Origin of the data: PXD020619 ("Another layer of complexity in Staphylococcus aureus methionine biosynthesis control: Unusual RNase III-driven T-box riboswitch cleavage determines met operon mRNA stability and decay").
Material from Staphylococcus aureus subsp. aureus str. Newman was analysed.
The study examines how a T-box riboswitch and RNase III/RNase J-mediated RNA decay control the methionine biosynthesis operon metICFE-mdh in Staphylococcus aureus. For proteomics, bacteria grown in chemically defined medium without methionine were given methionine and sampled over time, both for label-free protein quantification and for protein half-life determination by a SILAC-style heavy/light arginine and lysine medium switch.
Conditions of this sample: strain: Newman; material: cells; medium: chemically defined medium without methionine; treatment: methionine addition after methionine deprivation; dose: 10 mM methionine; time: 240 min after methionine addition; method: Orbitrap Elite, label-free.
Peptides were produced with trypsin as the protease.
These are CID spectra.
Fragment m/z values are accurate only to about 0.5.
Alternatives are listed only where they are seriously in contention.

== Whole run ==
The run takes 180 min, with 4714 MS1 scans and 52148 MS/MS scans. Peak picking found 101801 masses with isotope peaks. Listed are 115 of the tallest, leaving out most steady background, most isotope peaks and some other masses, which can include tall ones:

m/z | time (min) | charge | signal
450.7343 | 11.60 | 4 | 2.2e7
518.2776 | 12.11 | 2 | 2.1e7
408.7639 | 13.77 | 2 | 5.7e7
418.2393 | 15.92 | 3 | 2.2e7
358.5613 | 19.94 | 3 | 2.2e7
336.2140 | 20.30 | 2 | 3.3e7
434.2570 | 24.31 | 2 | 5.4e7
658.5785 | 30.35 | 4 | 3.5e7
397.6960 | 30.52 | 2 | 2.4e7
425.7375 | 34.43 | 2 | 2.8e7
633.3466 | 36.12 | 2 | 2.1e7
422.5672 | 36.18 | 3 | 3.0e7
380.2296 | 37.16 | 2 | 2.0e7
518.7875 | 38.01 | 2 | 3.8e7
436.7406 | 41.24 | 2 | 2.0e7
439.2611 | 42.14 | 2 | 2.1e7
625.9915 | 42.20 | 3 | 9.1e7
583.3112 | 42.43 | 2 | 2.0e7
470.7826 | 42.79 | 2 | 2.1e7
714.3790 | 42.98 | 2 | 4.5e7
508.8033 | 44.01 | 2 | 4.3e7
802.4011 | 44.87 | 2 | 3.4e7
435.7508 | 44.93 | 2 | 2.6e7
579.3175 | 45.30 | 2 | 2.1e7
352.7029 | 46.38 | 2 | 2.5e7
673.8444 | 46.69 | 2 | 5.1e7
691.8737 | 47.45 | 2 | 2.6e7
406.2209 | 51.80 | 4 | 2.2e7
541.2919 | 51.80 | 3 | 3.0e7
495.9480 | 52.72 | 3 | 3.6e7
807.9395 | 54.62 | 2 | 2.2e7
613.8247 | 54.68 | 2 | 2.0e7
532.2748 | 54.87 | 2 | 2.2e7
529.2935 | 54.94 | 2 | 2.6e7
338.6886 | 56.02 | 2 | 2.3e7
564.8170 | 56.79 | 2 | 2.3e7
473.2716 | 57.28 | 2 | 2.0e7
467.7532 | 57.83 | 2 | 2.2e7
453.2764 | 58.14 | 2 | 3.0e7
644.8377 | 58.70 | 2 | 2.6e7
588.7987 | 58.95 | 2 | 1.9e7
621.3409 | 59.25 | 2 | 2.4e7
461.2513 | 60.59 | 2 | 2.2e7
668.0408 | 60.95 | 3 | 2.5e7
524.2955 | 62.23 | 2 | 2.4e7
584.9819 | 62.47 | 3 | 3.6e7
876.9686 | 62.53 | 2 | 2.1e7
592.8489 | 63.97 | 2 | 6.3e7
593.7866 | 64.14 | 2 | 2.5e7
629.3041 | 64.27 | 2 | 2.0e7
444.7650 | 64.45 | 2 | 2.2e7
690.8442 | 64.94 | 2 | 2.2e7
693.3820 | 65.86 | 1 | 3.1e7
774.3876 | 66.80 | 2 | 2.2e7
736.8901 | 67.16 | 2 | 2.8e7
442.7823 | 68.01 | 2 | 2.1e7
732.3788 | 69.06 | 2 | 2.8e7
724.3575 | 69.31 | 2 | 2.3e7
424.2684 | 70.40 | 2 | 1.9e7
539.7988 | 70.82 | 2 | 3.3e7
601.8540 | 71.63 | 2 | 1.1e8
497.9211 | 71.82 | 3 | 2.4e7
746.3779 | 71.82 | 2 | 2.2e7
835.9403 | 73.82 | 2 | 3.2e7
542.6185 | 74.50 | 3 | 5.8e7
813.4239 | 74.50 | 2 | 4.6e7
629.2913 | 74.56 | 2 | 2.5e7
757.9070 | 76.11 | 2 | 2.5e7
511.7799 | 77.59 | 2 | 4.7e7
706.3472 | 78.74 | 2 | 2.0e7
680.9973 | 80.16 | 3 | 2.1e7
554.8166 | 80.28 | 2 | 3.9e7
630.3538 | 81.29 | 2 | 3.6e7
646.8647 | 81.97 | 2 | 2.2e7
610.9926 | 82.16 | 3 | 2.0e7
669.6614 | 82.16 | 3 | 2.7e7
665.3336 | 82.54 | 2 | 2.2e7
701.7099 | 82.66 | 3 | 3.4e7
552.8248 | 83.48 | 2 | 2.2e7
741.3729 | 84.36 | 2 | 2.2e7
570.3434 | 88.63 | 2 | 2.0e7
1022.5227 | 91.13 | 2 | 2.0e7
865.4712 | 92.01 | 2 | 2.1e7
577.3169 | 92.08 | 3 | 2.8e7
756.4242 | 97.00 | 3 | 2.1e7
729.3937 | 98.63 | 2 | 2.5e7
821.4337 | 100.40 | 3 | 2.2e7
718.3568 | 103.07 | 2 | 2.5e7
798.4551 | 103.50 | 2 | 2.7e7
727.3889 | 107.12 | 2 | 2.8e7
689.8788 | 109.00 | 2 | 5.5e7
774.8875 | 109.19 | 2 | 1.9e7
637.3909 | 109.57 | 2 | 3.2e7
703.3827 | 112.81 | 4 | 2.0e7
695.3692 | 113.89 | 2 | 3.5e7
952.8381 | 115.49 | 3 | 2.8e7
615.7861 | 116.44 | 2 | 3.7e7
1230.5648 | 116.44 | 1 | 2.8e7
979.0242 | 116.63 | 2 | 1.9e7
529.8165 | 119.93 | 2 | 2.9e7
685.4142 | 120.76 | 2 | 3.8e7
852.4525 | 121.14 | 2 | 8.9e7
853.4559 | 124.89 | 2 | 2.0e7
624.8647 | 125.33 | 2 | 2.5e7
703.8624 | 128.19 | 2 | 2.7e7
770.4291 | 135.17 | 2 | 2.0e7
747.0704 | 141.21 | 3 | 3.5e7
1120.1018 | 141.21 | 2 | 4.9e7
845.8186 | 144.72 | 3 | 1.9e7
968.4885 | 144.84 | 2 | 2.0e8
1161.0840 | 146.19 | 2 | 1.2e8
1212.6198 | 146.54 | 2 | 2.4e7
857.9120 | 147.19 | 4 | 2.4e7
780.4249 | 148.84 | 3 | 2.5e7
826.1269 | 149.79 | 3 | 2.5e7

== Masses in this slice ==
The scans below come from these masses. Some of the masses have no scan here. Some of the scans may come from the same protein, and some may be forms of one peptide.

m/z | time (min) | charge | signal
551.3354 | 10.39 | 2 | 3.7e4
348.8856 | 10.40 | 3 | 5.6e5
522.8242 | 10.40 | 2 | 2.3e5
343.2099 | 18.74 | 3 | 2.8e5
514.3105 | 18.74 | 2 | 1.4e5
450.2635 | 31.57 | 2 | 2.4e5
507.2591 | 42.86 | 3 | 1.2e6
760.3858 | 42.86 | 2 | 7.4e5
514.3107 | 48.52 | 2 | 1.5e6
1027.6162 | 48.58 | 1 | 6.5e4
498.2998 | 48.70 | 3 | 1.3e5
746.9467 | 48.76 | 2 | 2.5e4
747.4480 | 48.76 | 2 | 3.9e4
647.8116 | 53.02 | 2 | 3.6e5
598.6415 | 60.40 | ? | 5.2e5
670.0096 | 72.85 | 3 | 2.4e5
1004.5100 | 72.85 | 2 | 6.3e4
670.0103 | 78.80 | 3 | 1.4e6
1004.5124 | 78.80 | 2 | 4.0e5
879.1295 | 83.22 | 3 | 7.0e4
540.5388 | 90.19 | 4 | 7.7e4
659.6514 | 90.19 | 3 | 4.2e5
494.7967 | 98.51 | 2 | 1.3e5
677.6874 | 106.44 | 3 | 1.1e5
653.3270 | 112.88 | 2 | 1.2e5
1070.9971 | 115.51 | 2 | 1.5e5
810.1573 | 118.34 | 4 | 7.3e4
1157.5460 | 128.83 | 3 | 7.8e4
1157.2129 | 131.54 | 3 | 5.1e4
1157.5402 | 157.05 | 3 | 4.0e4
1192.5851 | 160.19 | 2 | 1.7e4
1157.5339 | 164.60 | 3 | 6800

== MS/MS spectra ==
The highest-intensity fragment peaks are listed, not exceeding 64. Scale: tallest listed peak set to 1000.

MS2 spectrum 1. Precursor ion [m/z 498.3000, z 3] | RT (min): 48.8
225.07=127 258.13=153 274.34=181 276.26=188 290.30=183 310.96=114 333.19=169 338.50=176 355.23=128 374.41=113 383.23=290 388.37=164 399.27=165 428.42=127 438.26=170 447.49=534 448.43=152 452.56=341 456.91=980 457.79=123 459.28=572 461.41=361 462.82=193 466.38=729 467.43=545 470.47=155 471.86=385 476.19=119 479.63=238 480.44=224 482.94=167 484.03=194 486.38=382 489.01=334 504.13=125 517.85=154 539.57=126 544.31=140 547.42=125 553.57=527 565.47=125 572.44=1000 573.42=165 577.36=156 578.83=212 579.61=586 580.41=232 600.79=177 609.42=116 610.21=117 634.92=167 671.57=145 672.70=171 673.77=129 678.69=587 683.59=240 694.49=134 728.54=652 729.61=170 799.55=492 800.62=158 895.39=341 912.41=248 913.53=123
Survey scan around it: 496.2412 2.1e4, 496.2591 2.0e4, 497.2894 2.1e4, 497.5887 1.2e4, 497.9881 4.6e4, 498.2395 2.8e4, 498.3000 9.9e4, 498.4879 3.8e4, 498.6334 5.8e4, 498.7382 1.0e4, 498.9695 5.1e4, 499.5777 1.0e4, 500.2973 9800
Peptide matches:
1. HSLKVEAGVIAIQK 99%
Identified fragments: 225.07 [b_2]; 374.41 [b_7-H2O 2+]; 383.23 [b_7 2+]; 388.37 [y_3]; 459.28 [y_4]; 461.41 [b_9 2+]; 466.38 [b_4]; 517.85 [b_10 2+]; 547.42 [b_5-H2O]; 553.57 [b_11 2+]; 565.47 [b_5]; 572.44 [y_5]; 573.42 [y_5 isotope]; 610.21 [b_12 2+]; 634.92 [y_12 2+]; 671.57 [y_6]; 678.69 [y_13 2+]; 694.49 [b_6]; 728.54 [y_7]; 729.61 [y_7 isotope]; 799.55 [y_8]; 800.62 [y_8 isotope]

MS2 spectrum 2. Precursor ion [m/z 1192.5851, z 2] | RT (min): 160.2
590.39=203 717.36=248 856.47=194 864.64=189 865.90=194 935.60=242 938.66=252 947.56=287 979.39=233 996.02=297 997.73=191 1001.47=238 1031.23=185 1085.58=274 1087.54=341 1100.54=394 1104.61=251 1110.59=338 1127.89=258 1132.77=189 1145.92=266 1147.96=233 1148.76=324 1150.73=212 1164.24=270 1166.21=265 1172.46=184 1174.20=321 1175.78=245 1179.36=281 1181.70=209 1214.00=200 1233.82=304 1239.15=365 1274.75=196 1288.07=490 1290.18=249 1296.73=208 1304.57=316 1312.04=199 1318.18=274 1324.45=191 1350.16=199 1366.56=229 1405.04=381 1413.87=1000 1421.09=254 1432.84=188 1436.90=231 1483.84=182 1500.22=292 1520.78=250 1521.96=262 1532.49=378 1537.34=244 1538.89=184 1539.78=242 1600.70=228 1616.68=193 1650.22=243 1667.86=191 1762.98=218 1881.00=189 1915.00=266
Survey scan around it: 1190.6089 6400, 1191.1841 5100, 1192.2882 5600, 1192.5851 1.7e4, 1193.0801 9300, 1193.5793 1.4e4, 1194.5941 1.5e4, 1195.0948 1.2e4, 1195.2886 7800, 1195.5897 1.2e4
Peptide matches:
1. ELGAC[Carbamidomethyl]VIDIGEDVTQVAFYER 55%
2. VGEAFNVQLEDDMAFLSGVVSR picked at isotope +1 10%
More than one peptide fits the precursor and some of the fragments.
Identified fragments for the first candidate: 1413.87 [y_12]; 1600.70 [b_15]

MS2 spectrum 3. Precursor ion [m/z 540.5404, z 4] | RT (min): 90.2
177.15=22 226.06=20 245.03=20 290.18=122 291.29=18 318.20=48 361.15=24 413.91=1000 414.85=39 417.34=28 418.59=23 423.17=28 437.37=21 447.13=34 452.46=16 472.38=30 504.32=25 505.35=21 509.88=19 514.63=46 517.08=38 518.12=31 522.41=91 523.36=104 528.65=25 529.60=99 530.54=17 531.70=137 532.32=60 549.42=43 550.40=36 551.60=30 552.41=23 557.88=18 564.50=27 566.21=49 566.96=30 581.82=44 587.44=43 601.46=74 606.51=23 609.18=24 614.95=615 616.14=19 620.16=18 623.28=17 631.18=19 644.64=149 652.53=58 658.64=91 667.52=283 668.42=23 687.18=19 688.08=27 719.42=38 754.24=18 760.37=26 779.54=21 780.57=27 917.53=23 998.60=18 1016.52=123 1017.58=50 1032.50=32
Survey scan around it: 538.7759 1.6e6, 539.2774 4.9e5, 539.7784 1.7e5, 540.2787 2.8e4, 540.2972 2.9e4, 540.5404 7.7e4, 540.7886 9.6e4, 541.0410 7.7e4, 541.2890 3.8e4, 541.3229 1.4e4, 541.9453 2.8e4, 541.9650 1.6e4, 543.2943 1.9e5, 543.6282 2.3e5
Peptide matches:
1. [Carbamidomethyl]-FIVDKENEVSDPKELIAR 85%
Identified fragments: 177.15 [a_1]; 290.18 [a_2]; 318.20 [b_2]; 413.91 [y_7 2+]; 417.34 [b_3]; 472.38 [y_4]; 532.32 [b_4]; 564.50 [y_10 2+]; 614.95 [y_16 3+]; 658.64 [b_11-H2O 2+]; 667.52 [b_11 2+]; 1032.50 [b_8]

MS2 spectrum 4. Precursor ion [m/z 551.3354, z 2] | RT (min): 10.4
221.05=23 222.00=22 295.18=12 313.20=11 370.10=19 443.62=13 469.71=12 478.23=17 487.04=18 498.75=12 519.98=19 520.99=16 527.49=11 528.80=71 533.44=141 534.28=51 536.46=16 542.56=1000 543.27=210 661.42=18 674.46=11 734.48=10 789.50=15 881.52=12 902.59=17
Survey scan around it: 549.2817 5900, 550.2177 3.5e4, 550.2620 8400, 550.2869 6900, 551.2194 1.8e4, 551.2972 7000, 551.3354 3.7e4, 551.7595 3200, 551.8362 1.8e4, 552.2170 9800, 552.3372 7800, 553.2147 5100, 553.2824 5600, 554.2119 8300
Peptide matches:
1. QAIKDTIK[Carbamidomethyl]K 50%
2. QAIKD[Carbamidomethyl]TIKK 15%
3. QAIK[Carbamidomethyl]DTIKK 5%
The peaks do not settle the modification site.
Identified fragments for the first candidate: 221.05 [b_4 2+]; 542.56 [precursor-H2O 2+]; 543.27 [precursor-NH3 2+]

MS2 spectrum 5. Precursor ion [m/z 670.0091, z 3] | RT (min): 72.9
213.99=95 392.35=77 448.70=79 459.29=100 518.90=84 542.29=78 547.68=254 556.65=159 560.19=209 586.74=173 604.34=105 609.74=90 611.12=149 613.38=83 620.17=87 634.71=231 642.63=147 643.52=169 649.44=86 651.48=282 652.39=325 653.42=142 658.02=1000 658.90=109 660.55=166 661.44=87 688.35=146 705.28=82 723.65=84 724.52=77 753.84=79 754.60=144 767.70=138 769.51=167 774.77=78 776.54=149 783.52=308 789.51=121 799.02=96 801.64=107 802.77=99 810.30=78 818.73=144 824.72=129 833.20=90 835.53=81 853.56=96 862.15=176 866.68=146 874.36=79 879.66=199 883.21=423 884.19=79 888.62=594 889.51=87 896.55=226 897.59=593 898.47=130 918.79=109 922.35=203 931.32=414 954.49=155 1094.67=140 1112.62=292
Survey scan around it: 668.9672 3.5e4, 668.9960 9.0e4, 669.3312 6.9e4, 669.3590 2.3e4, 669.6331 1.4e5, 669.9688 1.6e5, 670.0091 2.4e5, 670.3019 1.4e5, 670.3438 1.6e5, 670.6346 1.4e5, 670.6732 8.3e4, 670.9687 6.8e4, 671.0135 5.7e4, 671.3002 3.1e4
Peptide matches:
1. FHN[Deamidated]GINVIGTGQTYTSGIK 85%
2. FHNGIN[Deamidated]VIGTGQTYTSGIK 10%
The peaks do not settle the modification site.
Identified fragments for the first candidate: 392.35 [b_7 2+]; 448.70 [b_8 2+]; 518.90 [b_10-H2O 2+]; 542.29 [a_5]; 556.65 [b_11 2+ or y_11 2+]; 613.38 [y_12 2+]; 769.51 [y_7]; 776.54 [y_15 2+]; 783.52 [b_7]; 896.55 [b_8]; 897.59 [y_8]; 898.47 [y_8 isotope]; 931.32 [y_18 2+]; 954.49 [y_9]; 1112.62 [y_11]

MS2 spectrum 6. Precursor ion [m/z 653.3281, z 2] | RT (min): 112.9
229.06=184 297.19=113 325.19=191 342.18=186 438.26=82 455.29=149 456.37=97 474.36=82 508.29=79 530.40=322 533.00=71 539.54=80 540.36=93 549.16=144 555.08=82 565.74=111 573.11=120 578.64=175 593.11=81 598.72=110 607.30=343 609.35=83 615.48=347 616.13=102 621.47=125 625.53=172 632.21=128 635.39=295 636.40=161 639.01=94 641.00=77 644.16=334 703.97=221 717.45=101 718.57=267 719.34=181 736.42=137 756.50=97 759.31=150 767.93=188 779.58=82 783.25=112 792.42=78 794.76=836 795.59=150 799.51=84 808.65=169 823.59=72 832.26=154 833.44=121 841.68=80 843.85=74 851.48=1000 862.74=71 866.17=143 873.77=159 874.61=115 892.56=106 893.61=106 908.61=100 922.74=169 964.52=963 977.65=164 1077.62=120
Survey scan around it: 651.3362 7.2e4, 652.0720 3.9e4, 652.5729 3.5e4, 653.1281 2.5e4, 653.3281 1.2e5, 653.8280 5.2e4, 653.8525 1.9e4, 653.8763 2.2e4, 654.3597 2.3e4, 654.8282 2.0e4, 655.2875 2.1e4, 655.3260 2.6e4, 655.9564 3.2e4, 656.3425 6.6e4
Peptide matches:
1. [Carbamidomethyl]-NGLIDDFDIAR 65%
Identified fragments: 229.06 [b_2]; 325.19 [b_3-NH3]; 342.18 [b_3]; 438.26 [b_4-NH3]; 455.29 [b_4]; 474.36 [y_4]; 530.40 [y_9-H2O 2+]; 539.54 [y_9 2+]; 621.47 [y_5]; 644.16 [precursor-H2O 2+]; 736.42 [y_6]; 851.48 [y_7]; 964.52 [y_8]; 1077.62 [y_9]

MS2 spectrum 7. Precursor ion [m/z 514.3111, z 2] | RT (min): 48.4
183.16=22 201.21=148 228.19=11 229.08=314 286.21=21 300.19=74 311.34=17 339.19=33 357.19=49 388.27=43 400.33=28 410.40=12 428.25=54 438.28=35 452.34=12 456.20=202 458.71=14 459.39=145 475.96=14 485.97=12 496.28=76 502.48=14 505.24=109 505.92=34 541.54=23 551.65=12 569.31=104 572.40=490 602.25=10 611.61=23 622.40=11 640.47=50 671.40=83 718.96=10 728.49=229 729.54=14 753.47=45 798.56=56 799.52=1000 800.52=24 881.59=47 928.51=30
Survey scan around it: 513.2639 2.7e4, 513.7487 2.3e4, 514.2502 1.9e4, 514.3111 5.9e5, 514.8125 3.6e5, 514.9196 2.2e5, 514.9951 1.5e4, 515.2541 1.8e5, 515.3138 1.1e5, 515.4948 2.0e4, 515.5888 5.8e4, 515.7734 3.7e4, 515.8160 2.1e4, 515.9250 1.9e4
Compared with scan 1, the neutral mass is about 465.27 Da lighter. Shared peaks include that scan's y_3, y_4, y_5, y_6, y_7 and y_8. Shifted by that mass: scan 1's b_6 to 229.08 (b_2 here).
Peptide matches:
1. VEAGVIAIQK 99%
Identified fragments: 201.21 [a_2]; 229.08 [b_2]; 300.19 [b_3]; 339.19 [b_4-H2O]; 357.19 [b_4]; 388.27 [y_3]; 400.33 [y_8 2+]; 428.25 [a_5]; 438.28 [b_5-H2O]; 456.20 [b_5]; 459.39 [y_4]; 505.24 [precursor-H2O 2+]; 569.31 [b_6]; 572.40 [y_5]; 622.40 [b_7-H2O]; 640.47 [b_7]; 671.40 [y_6]; 728.49 [y_7]; 729.54 [y_7 isotope]; 753.47 [b_8]; 799.52 [y_8]; 800.52 [y_8 isotope]; 881.59 [b_9]; 928.51 [y_9]

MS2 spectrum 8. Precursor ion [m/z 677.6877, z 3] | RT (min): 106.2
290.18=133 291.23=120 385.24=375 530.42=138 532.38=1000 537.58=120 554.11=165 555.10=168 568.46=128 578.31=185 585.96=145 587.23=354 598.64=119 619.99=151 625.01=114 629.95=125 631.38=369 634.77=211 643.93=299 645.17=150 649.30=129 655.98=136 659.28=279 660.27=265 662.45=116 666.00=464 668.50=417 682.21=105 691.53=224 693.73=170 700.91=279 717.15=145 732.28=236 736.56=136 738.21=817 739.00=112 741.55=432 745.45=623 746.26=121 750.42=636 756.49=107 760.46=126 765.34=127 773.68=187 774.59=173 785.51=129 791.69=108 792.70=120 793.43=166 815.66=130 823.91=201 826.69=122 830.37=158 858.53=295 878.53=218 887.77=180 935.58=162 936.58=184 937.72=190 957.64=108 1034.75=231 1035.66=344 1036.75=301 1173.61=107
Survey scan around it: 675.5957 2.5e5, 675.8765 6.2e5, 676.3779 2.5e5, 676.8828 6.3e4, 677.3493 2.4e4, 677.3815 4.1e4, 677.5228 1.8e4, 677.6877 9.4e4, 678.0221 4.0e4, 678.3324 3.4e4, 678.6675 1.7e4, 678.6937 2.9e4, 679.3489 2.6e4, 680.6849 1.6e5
Peptide matches:
1. EKNDVQ[Deamidated]ETEVINVFPIR 80%
2. EKN[Deamidated]DVQETEVINVFPIR 5%
The peaks do not settle the modification site.
Identified fragments for the first candidate: 385.24 [y_3]; 532.38 [y_4]; 578.31 [b_10-H2O 2+]; 587.23 [b_10 2+]; 631.38 [y_5]; 634.77 [b_11-H2O 2+ or y_16 3+]; 643.93 [b_11 2+]; 700.91 [b_12 2+]; 741.55 [b_13-H2O 2+]; 745.45 [y_6]; 746.26 [y_6 isotope]; 750.42 [b_13 2+]; 823.91 [b_14 2+]; 830.37 [y_14 2+]; 858.53 [y_7]; 887.77 [y_15 2+]; 957.64 [y_8]; 1173.61 [b_10]

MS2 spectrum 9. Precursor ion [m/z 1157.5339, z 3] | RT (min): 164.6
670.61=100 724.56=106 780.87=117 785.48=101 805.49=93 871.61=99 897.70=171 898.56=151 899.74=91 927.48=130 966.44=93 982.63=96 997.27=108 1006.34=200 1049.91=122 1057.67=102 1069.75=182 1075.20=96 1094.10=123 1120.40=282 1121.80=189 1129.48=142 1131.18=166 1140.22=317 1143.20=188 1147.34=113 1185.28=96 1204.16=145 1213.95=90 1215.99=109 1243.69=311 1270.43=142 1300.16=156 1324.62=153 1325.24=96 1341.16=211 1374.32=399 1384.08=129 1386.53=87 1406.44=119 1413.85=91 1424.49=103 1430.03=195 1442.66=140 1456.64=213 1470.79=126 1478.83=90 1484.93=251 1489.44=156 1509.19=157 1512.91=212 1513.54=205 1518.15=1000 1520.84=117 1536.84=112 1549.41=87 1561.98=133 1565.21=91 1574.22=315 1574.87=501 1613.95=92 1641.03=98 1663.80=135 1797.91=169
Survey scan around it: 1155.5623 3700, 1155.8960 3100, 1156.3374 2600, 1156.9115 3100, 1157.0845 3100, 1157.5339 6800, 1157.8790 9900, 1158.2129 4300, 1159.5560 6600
Peptide matches:
1. LPIIGTEVYDESNEIDFYEDTEIN[Deamidated]GSHIEK 90%
Identified fragments: 670.61 [y_6]; 724.56 [b_7]; 785.48 [y_7]; 805.49 [b_8-H2O]; 1243.69 [y_11]; 1324.62 [y_22 2+]; 1374.32 [y_23 2+]; 1413.85 [b_13-H2O]; 1430.03 [b_25 2+ or y_24-H2O 2+]; 1489.44 [y_25 2+]; 1518.15 [y_26 2+]; 1574.22 [y_27 2+]; 1797.91 [y_15]

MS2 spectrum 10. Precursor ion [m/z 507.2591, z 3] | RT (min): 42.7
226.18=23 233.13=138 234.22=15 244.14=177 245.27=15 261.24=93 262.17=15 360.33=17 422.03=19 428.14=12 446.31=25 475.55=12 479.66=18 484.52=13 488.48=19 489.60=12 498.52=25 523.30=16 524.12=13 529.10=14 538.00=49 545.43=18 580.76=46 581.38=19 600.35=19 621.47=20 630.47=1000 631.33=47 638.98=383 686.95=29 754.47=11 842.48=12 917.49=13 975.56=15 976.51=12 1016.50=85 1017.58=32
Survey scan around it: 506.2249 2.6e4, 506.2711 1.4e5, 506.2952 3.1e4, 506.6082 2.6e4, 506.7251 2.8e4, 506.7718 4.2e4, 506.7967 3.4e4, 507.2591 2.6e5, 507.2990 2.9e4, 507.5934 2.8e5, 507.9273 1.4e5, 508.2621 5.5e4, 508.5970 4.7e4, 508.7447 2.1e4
Peptide matches:
1. FIVDKENEVSDPK 99%
Identified fragments: 226.18 [y_2-H2O]; 233.13 [a_2]; 244.14 [y_2]; 261.24 [b_2]; 446.31 [y_4]; 538.00 [b_9 2+]; 580.76 [y_10 2+]; 630.47 [y_11 2+]; 638.98 [b_11 2+]; 686.95 [y_12 2+]; 917.49 [y_8]; 975.56 [b_8]

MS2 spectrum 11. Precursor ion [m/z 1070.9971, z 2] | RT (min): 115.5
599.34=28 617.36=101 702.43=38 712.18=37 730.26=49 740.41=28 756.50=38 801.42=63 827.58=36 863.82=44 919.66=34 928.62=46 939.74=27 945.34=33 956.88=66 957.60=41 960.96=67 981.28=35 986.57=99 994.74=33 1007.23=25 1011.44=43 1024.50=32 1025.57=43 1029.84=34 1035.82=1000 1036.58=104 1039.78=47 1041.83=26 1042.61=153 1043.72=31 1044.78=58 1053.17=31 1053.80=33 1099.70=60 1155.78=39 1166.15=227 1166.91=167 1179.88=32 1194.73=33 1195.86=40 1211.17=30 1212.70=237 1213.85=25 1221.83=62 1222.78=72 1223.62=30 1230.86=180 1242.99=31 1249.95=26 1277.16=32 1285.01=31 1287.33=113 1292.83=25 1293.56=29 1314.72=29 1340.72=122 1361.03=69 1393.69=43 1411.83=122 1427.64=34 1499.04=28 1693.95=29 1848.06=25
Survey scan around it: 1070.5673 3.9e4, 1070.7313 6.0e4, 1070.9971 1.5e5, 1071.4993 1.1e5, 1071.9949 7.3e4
Peptide matches:
1. [Carbamidomethyl]-DITDDIAQGLNTSYETAEK 40%
2. DITDD[Carbamidomethyl]IAQGLNTSYETAEK 15%
3. DITD[Carbamidomethyl]DIAQGLNTSYETAEK 15%
The peaks do not settle the modification site.
Identified fragments for the first candidate: 599.34 [b_5-H2O]; 617.36 [b_5]; 702.43 [a_6]; 740.41 [y_6]; 801.42 [b_7]; 827.58 [y_7]; 986.57 [b_9]; 1024.50 [y_9-H2O]; 1025.57 [y_9-NH3]; 1042.61 [y_9]; 1043.72 [y_9 isotope]; 1099.70 [b_10]; 1155.78 [y_10]; 1194.73 [y_11-H2O]; 1212.70 [y_11]; 1213.85 [y_11 isotope]; 1314.72 [b_12]; 1340.72 [y_12]; 1393.69 [y_13-H2O]; 1411.83 [y_13]; 1693.95 [b_15]; 1848.06 [b_17-H2O]

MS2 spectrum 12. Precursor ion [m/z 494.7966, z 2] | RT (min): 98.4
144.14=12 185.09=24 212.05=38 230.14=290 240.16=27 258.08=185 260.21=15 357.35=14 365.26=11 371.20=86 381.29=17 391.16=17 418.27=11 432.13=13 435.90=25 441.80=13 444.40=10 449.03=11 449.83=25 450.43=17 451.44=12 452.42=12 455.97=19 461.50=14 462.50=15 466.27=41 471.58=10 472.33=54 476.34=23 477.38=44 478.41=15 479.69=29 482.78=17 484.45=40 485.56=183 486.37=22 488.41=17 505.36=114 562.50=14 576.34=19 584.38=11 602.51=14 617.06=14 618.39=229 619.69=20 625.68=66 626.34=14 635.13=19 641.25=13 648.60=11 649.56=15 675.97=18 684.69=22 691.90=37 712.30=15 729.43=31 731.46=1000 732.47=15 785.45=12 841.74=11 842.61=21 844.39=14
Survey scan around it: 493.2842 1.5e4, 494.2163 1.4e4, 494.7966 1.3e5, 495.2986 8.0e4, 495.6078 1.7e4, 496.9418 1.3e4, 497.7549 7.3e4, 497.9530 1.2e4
Peptide matches:
1. [Carbamidomethyl]-SILINMIK 55%
Identified fragments: 230.14 [a_2]; 240.16 [b_2-H2O]; 258.08 [b_2]; 371.20 [b_3]; 466.27 [b_4-H2O]; 484.45 [b_4]; 485.56 [precursor-H2O 2+]; 505.36 [y_4]; 618.39 [y_5]; 729.43 [b_6]; 731.46 [y_6]; 732.47 [y_6 isotope]; 842.61 [b_7]

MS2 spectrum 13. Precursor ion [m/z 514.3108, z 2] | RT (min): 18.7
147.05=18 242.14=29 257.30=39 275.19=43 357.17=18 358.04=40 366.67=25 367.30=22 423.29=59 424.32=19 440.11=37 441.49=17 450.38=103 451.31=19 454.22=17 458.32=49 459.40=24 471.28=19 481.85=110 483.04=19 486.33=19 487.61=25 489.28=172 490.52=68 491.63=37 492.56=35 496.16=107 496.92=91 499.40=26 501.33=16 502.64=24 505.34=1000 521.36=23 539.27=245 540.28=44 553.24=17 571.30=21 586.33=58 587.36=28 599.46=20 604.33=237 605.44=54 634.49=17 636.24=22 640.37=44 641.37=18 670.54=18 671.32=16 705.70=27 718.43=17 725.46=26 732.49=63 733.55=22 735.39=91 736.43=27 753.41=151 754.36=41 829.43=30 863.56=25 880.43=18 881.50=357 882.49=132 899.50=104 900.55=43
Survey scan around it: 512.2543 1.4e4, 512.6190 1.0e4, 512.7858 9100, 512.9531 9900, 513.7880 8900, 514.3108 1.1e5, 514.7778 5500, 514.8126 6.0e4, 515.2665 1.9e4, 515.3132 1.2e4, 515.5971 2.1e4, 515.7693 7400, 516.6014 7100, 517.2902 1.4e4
Peptide matches:
1. [Gln->pyro-Glu]-QAIKDTIKK 99%
Identified fragments: 275.19 [y_2]; 423.29 [y_7 2+]; 489.28 [y_4]; 505.34 [precursor-H2O 2+]; 521.36 [b_5-H2O]; 539.27 [b_5]; 540.28 [b_5 isotope]; 586.33 [y_5-H2O]; 604.33 [y_5]; 605.44 [y_5 isotope]; 640.37 [b_6]; 641.37 [b_6 isotope]; 725.46 [a_7]; 732.49 [y_6]; 733.55 [y_6 isotope]; 735.39 [b_7-H2O]; 753.41 [b_7]; 754.36 [b_7 isotope]; 863.56 [b_8-H2O]; 881.50 [b_8]; 882.49 [b_8 isotope]; 899.50 [y_8-NH3]; 900.55 [y_8-NH3 isotope]

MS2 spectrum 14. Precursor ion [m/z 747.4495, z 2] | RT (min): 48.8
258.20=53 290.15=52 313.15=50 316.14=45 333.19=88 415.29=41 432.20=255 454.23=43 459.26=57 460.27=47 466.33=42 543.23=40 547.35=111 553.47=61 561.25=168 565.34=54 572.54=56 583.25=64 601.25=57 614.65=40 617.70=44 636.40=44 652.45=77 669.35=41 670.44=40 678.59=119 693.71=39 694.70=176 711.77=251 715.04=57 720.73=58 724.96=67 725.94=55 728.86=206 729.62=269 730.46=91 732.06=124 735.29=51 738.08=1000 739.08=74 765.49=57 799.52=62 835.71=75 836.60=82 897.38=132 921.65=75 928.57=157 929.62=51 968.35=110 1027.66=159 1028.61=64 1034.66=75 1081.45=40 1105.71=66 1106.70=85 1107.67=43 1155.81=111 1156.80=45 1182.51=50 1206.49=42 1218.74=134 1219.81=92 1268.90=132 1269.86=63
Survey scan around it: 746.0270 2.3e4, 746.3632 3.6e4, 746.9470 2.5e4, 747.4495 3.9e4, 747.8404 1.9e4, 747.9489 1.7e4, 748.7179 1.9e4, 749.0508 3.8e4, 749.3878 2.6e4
Peptide matches:
1. HSLKVEAGVIAIQK picked at isotope +1 99%
Identified fragments: 258.20 [y_2-NH3]; 459.26 [y_4]; 466.33 [b_4]; 547.35 [b_5-H2O]; 565.34 [b_5]; 572.54 [y_5]; 678.59 [y_13 2+]; 738.08 [precursor-H2O 2+]; 765.49 [b_7]; 799.52 [y_8]; 921.65 [b_9]; 928.57 [y_9]; 929.62 [y_9 isotope]; 1027.66 [y_10]; 1028.61 [y_10 isotope]; 1034.66 [b_10]; 1105.71 [b_11]; 1155.81 [y_11]; 1156.80 [y_11 isotope]; 1218.74 [b_12]; 1219.81 [b_12 isotope]; 1268.90 [y_12]; 1269.86 [y_12 isotope]

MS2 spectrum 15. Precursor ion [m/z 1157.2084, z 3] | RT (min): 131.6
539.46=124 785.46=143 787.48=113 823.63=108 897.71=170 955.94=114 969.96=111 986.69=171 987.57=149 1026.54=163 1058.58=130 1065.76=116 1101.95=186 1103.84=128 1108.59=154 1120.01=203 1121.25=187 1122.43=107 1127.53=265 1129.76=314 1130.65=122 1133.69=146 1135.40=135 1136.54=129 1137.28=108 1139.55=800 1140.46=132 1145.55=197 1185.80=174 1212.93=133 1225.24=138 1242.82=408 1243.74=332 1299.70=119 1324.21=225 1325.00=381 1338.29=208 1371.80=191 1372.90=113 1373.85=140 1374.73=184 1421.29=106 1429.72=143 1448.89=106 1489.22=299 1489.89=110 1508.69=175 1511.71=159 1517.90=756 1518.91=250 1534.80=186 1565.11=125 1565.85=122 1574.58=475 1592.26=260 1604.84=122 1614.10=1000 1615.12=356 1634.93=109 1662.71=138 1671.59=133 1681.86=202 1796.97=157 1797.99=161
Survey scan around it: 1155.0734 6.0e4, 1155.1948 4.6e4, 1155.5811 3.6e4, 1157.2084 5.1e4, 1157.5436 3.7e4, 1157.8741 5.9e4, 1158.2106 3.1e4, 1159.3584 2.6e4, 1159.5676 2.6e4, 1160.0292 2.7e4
Peptide matches:
1. LPIIGTEVYDESNEIDFYEDTEINGSHIEK 99%
Identified fragments: 823.63 [b_8]; 897.71 [y_8]; 955.94 [y_16 2+]; 986.69 [b_9]; 1026.54 [y_9]; 1127.53 [y_10]; 1242.82 [y_11 or y_21 2+]; 1299.70 [b_12-H2O]; 1324.21 [y_22 2+]; 1371.80 [y_12]; 1372.90 [y_12 isotope]; 1373.85 [y_23 2+]; 1534.80 [y_13]; 1662.71 [b_29 2+]; 1681.86 [y_14]; 1796.97 [y_15]; 1797.99 [y_15 isotope]

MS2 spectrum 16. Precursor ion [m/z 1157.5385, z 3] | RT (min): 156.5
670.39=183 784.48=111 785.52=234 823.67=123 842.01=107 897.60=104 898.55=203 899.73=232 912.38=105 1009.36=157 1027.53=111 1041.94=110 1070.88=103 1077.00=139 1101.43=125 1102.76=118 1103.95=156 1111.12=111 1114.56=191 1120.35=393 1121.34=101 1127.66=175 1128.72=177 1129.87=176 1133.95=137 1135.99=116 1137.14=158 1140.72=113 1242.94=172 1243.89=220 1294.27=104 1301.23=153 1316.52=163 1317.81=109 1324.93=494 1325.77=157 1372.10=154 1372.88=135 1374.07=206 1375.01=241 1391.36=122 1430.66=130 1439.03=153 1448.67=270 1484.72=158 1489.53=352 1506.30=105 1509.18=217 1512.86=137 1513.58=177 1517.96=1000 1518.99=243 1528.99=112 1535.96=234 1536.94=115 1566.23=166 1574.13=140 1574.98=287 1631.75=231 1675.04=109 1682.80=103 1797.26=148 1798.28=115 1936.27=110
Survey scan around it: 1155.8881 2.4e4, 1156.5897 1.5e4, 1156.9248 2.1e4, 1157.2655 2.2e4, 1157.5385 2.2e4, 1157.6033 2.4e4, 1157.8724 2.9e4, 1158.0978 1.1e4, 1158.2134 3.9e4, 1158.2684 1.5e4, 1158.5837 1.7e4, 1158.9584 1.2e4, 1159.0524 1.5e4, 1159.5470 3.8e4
Same precursor as scan 9, but 8 min earlier. Recurring here: scan 9's y_6, y_7, y_22 2+, y_25 2+ and y_26 2+.
Peptide matches:
1. LPIIGTEVYDESNEIDFYEDTEIN[Deamidated]GSHIEK 90%
Identified fragments: 670.39 [y_6]; 785.52 [y_7]; 823.67 [b_8]; 842.01 [y_14 2+]; 898.55 [y_8]; 899.73 [y_15 2+]; 1027.53 [y_9]; 1128.72 [y_10]; 1317.81 [b_12]; 1324.93 [y_22 2+]; 1439.03 [y_24 2+]; 1489.53 [y_25 2+]; 1517.96 [y_26 2+]; 1535.96 [y_13]; 1536.94 [y_13 isotope]; 1682.80 [y_14]

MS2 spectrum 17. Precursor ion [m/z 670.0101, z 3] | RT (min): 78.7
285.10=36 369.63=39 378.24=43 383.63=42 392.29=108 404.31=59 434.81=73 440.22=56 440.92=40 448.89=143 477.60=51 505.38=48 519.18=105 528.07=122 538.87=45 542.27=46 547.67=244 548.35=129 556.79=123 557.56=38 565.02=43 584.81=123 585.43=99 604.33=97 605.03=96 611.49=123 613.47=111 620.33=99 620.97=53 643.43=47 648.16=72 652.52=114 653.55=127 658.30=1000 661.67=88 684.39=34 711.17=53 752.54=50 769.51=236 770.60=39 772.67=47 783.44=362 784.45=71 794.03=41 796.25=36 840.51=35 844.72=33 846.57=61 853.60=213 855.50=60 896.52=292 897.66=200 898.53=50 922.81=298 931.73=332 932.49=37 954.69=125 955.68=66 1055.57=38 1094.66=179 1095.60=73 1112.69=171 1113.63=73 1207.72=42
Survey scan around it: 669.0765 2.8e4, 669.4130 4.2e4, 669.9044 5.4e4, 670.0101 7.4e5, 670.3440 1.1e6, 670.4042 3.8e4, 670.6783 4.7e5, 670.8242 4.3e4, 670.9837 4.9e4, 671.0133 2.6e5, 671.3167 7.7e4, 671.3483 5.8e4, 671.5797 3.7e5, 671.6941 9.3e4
The same precursor as scan 5, but 6 min later. Recurring here: that scan's b_7, b_7 2+, b_8, b_8 2+, y_7, y_9, y_11 and y_12 2+.
Peptide matches:
1. FHN[Deamidated]GINVIGTGQTYTSGIK 85%
2. FHNGIN[Deamidated]VIGTGQTYTSGIK 10%
The peaks do not settle the modification site.
Identified fragments for the first candidate: 285.10 [b_2]; 392.29 [b_7 2+]; 404.31 [y_4]; 440.22 [b_4-NH3]; 448.89 [b_8 2+]; 505.38 [y_5]; 528.07 [b_10 2+]; 611.49 [b_12-H2O 2+]; 613.47 [y_12 2+]; 620.33 [b_12 2+]; 684.39 [b_6]; 769.51 [y_7]; 770.60 [y_7 isotope]; 783.44 [b_7]; 784.45 [b_7 isotope]; 794.03 [b_15-H2O 2+]; 846.57 [b_16 2+]; 853.60 [y_17-H2O 2+]; 896.52 [b_8]; 931.73 [b_18 2+]; 954.69 [y_9]; 955.68 [y_9 isotope]; 1055.57 [y_10]; 1094.66 [y_11-H2O or b_11-NH3]; 1112.69 [y_11]; 1113.63 [y_11 isotope]; 1207.72 [y_12-H2O]

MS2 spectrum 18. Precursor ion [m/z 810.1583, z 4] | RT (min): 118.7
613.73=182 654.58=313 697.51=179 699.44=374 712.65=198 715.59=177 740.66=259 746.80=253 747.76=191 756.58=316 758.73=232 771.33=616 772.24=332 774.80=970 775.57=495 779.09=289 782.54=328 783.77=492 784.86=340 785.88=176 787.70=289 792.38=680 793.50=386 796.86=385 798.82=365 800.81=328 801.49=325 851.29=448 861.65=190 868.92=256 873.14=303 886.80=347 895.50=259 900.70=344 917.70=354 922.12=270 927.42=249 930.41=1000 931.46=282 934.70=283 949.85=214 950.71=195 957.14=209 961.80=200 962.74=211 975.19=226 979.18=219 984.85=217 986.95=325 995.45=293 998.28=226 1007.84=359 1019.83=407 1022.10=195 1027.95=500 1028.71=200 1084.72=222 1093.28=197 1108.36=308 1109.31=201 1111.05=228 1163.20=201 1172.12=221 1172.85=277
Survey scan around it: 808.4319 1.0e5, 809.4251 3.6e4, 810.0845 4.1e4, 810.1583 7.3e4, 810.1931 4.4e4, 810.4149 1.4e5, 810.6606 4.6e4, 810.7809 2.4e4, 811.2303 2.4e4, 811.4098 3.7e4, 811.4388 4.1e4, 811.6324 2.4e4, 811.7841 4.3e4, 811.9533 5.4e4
Peptide matches:
1. FHNGINVIGTGQTYTSGIKN[Deamidated]GLIDDFDIAR 55%
2. FHN[Deamidated]GINVIGTGQTYTSGIKNGLIDDFDIAR 5%
3. FHNGINVIGTGQ[Deamidated]TYTSGIKNGLIDDFDIAR 5%
The peaks do not settle the modification site.
Identified fragments for the first candidate: 782.54 [b_7]; 851.29 [y_7]; 895.50 [b_8]; 1093.28 [y_20 2+]; 1172.12 [y_22 2+]

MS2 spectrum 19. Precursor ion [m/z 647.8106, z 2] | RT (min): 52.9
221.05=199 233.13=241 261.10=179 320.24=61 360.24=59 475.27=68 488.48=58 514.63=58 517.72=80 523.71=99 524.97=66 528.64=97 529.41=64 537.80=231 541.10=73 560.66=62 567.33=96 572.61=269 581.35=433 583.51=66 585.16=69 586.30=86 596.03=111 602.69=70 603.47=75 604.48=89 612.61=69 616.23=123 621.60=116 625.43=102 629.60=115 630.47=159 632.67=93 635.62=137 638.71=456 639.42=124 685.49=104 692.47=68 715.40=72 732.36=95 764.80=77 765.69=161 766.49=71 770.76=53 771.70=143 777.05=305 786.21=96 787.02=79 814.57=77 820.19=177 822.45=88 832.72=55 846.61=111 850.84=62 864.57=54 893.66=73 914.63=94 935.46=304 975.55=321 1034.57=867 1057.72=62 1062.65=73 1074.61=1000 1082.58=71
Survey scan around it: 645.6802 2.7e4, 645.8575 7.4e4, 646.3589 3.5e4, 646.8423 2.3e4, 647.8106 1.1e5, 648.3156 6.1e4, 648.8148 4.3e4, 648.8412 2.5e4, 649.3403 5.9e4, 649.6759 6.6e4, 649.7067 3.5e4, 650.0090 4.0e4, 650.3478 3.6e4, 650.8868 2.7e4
Compared with scan 10, this peptide measures about 225.15 Da lighter. Recurring here: that scan's b_2, b_8 and b_9 2+. Moved by the same mass: scan 10's y_4 to 221.05 (y_2 here), y_8 to 692.47 (y_6 here).
Peptide matches:
1. FIVDKENEVSD 99%
Identified fragments: 221.05 [y_2]; 233.13 [a_2]; 261.10 [b_2]; 320.24 [y_3]; 360.24 [b_3]; 475.27 [b_4]; 537.80 [b_9 2+]; 581.35 [b_10 2+]; 586.30 [b_5-NH3]; 603.47 [b_5]; 638.71 [precursor-H2O 2+]; 692.47 [y_6]; 715.40 [b_6-NH3]; 732.36 [b_6]; 820.19 [y_7]; 846.61 [b_7]; 935.46 [y_8]; 975.55 [b_8]; 1034.57 [y_9]; 1057.72 [b_9-NH3]; 1074.61 [b_9]

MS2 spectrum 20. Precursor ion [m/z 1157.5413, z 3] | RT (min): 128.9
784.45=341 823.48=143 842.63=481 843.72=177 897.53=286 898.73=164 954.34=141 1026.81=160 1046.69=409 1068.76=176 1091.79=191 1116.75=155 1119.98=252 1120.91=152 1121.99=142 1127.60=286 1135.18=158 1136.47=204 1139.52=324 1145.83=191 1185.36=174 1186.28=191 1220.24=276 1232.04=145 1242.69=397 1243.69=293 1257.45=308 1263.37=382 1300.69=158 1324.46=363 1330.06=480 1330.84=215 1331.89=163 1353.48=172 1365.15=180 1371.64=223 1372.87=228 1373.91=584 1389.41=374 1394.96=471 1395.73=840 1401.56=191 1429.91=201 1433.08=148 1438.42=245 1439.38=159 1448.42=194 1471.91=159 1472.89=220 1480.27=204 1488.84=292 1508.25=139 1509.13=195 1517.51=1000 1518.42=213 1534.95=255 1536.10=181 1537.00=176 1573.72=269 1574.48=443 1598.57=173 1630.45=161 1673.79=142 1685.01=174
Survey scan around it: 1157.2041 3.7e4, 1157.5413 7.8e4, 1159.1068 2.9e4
Same precursor as scan 16, but 28 min earlier. A modification may sit on another residue here, which would move the fragments between the two sites. The peaks in common include that scan's b_8, y_22 2+ and y_26 2+.
Peptide matches:
1. LPIIGTEVYDESN[Deamidated]EIDFYEDTEINGSHIEK 75%
2. LPIIGTEVYDESNEIDFYEDTEIN[Deamidated]GSHIEK 10%
The peaks do not settle the modification site.
Identified fragments for the first candidate: 784.45 [y_7]; 823.48 [b_8]; 897.53 [y_8]; 898.73 [y_8 isotope]; 1127.60 [y_10]; 1242.69 [y_11]; 1243.69 [y_11 isotope]; 1324.46 [y_22 2+]; 1371.64 [y_12]; 1373.91 [y_23 2+]; 1517.51 [y_26 2+]; 1574.48 [y_27 2+]; 1598.57 [b_28 2+]

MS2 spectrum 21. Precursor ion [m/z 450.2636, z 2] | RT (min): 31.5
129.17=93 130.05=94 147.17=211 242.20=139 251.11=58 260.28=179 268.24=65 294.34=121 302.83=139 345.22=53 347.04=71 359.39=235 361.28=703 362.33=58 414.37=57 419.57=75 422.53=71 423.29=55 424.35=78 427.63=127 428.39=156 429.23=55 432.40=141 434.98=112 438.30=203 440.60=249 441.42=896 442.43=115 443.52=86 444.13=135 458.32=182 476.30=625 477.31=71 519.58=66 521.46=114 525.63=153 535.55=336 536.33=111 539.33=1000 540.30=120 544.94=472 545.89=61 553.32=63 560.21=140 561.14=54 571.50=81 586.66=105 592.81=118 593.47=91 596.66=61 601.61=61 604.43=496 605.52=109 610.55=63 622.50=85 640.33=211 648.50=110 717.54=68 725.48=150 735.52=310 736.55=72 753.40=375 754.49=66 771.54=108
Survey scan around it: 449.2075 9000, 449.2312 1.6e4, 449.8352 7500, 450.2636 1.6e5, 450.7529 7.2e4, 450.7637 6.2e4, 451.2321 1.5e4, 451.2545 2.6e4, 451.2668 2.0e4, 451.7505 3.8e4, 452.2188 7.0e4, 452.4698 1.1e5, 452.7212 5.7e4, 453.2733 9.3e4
Against scan 13, the neutral mass is about 128.09 Da lighter. Shared peaks include that scan's b_5, b_6 and b_7. Moved by the same mass, divided by the ion's charge: scan 13's y_2 to 147.17 (y_1 here), y_4 to 361.28 (y_3 here), y_5 to 476.30 (y_4 here), y_6 to 604.43 (y_5 here), y_7 2+ to 359.39 (y_6 2+ here).
Peptide matches:
1. [Gln->pyro-Glu]-QAIKDTIK 99%
Identified fragments: 129.17 [y_1-H2O]; 147.17 [y_1]; 242.20 [y_2-H2O]; 260.28 [y_2]; 268.24 [a_3]; 302.83 [y_5 2+]; 359.39 [y_6 2+]; 361.28 [y_3]; 362.33 [y_3 isotope]; 424.35 [b_4]; 441.42 [precursor-H2O 2+]; 458.32 [y_4-H2O]; 476.30 [y_4]; 477.31 [y_4 isotope]; 539.33 [b_5]; 540.30 [b_5 isotope]; 604.43 [y_5]; 605.52 [y_5 isotope]; 640.33 [b_6]; 717.54 [y_6]; 725.48 [a_7]; 735.52 [b_7-H2O]; 753.40 [b_7]; 754.49 [b_7 isotope]; 771.54 [y_7-NH3]

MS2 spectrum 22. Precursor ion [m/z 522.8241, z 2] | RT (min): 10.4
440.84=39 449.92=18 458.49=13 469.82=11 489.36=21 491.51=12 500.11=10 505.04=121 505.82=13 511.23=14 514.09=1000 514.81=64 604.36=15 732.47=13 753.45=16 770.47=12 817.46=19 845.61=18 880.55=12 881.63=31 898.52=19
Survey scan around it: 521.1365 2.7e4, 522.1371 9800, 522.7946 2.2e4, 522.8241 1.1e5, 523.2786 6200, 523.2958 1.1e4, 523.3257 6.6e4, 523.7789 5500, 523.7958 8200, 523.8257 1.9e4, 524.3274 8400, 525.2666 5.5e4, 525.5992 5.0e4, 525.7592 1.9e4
Peptide matches:
1. QAIKDTIKK 99%
Identified fragments: 440.84 [b_8-H2O 2+]; 489.36 [y_4]; 514.09 [precursor-H2O 2+]; 881.63 [b_8-NH3]

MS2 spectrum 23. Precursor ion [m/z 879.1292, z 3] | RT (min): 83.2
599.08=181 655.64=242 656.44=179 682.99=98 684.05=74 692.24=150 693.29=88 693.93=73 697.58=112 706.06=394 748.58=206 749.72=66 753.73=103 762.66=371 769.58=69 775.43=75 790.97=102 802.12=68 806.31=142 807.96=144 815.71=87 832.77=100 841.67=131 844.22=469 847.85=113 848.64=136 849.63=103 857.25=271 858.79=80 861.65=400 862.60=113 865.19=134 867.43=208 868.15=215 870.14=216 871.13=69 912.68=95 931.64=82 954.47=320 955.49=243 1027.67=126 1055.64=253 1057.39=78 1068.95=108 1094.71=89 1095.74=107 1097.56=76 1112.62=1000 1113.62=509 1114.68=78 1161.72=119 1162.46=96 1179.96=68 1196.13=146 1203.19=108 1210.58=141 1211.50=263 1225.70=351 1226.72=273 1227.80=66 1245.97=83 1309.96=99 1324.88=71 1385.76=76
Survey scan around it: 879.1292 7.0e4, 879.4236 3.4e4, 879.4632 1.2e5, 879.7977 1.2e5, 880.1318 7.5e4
Compared with scan 17, the neutral mass is about 627.36 Da heavier. Shared peaks include that scan's y_7, y_9, y_10 and y_11. Moved by the same mass, divided by the ion's charge: that scan's b_2 to 912.68 (b_8 here), b_7 2+ to 706.06 (b_13 2+ here), b_8 2+ to 762.66 (b_14 2+ here), b_10 2+ to 841.67 (b_16 2+ here).
Peptide matches:
1. TIVGEKFHN[Deamidated]GINVIGTGQTYTSGIK 90%
Identified fragments: 706.06 [b_13 2+]; 762.66 [b_14 2+]; 769.58 [y_7]; 775.43 [b_7]; 790.97 [b_15 2+]; 807.96 [y_23 3+]; 841.67 [b_16 2+]; 870.14 [b_17 2+]; 912.68 [b_8]; 954.47 [y_9]; 955.49 [y_9 isotope]; 1027.67 [b_9]; 1055.64 [y_10]; 1068.95 [y_20 2+]; 1112.62 [y_11]; 1113.62 [y_11 isotope]; 1161.72 [y_22 2+]; 1211.50 [y_23 2+]; 1225.70 [y_12]; 1226.72 [y_12 isotope]; 1324.88 [y_13]

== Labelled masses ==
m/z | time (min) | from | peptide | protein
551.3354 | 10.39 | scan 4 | QAIKDTIK[Carbamidomethyl]K (only a guess) | ftsA, if the peptide is right
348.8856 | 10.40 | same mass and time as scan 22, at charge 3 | QAIKDTIKK | ftsA
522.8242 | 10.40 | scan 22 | QAIKDTIKK | ftsA
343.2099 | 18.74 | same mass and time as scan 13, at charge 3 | [Gln->pyro-Glu]-QAIKDTIKK | ftsA
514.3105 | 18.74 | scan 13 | [Gln->pyro-Glu]-QAIKDTIKK | ftsA
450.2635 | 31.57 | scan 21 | [Gln->pyro-Glu]-QAIKDTIK | ftsA
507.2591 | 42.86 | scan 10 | FIVDKENEVSDPK | ftsA
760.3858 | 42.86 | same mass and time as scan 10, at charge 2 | FIVDKENEVSDPK | ftsA
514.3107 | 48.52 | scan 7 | VEAGVIAIQK | ftsA
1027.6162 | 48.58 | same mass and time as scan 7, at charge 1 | VEAGVIAIQK | ftsA
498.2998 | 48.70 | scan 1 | HSLKVEAGVIAIQK | ftsA
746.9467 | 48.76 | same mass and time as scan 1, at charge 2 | HSLKVEAGVIAIQK | ftsA
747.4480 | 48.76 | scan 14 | HSLKVEAGVIAIQK picked at isotope +1 | ftsA
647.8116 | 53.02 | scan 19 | FIVDKENEVSD | ftsA
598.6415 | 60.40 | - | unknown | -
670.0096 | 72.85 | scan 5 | FHN[Deamidated]GINVIGTGQTYTSGIK (site uncertain) | ftsA
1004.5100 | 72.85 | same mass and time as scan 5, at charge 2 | FHN[Deamidated]GINVIGTGQTYTSGIK (site uncertain) | ftsA
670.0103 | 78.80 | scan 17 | FHN[Deamidated]GINVIGTGQTYTSGIK (site uncertain) | ftsA
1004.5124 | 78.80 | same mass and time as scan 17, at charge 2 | FHN[Deamidated]GINVIGTGQTYTSGIK (site uncertain) | ftsA
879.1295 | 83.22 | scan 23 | TIVGEKFHN[Deamidated]GINVIGTGQTYTSGIK | ftsA
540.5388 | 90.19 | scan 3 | [Carbamidomethyl]-FIVDKENEVSDPKELIAR | ftsA
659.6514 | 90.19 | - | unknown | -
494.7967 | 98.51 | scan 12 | [Carbamidomethyl]-SILINMIK (uncertain) | ftsA, if the peptide is right
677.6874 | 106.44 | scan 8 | EKNDVQ[Deamidated]ETEVINVFPIR (site uncertain) | ftsA
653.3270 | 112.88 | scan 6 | [Carbamidomethyl]-NGLIDDFDIAR (uncertain) | ftsA, if the peptide is right
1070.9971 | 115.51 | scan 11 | [Carbamidomethyl]-DITDDIAQGLNTSYETAEK (only a guess) | ftsA, if the peptide is right
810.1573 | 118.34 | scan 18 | FHNGINVIGTGQTYTSGIKN[Deamidated]GLIDDFDIAR (uncertain) | ftsA, if the peptide is right
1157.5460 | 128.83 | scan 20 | LPIIGTEVYDESN[Deamidated]EIDFYEDTEINGSHIEK (site uncertain) | ftsA
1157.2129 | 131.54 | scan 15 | LPIIGTEVYDESNEIDFYEDTEINGSHIEK | ftsA
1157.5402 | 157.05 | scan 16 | LPIIGTEVYDESNEIDFYEDTEIN[Deamidated]GSHIEK | ftsA
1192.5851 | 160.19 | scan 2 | ELGAC[Carbamidomethyl]VIDIGEDVTQVAFYER (uncertain) | ftsA, if the peptide is right
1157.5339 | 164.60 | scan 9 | LPIIGTEVYDESNEIDFYEDTEIN[Deamidated]GSHIEK | ftsA

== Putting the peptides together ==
- Scans 1, 3, 5, 7, 8, 9, 10, 13, 14, 15, 16, 17, 19, 20, 21, 22 and 23: 11 peptides of Cell division protein FtsA (ftsA, P63764). These scans cover residues 18-42, 54-62, 78-107 and 114-162 of its 470 residues. Scans 2, 4, 6, 11, 12 and 18 may belong here too.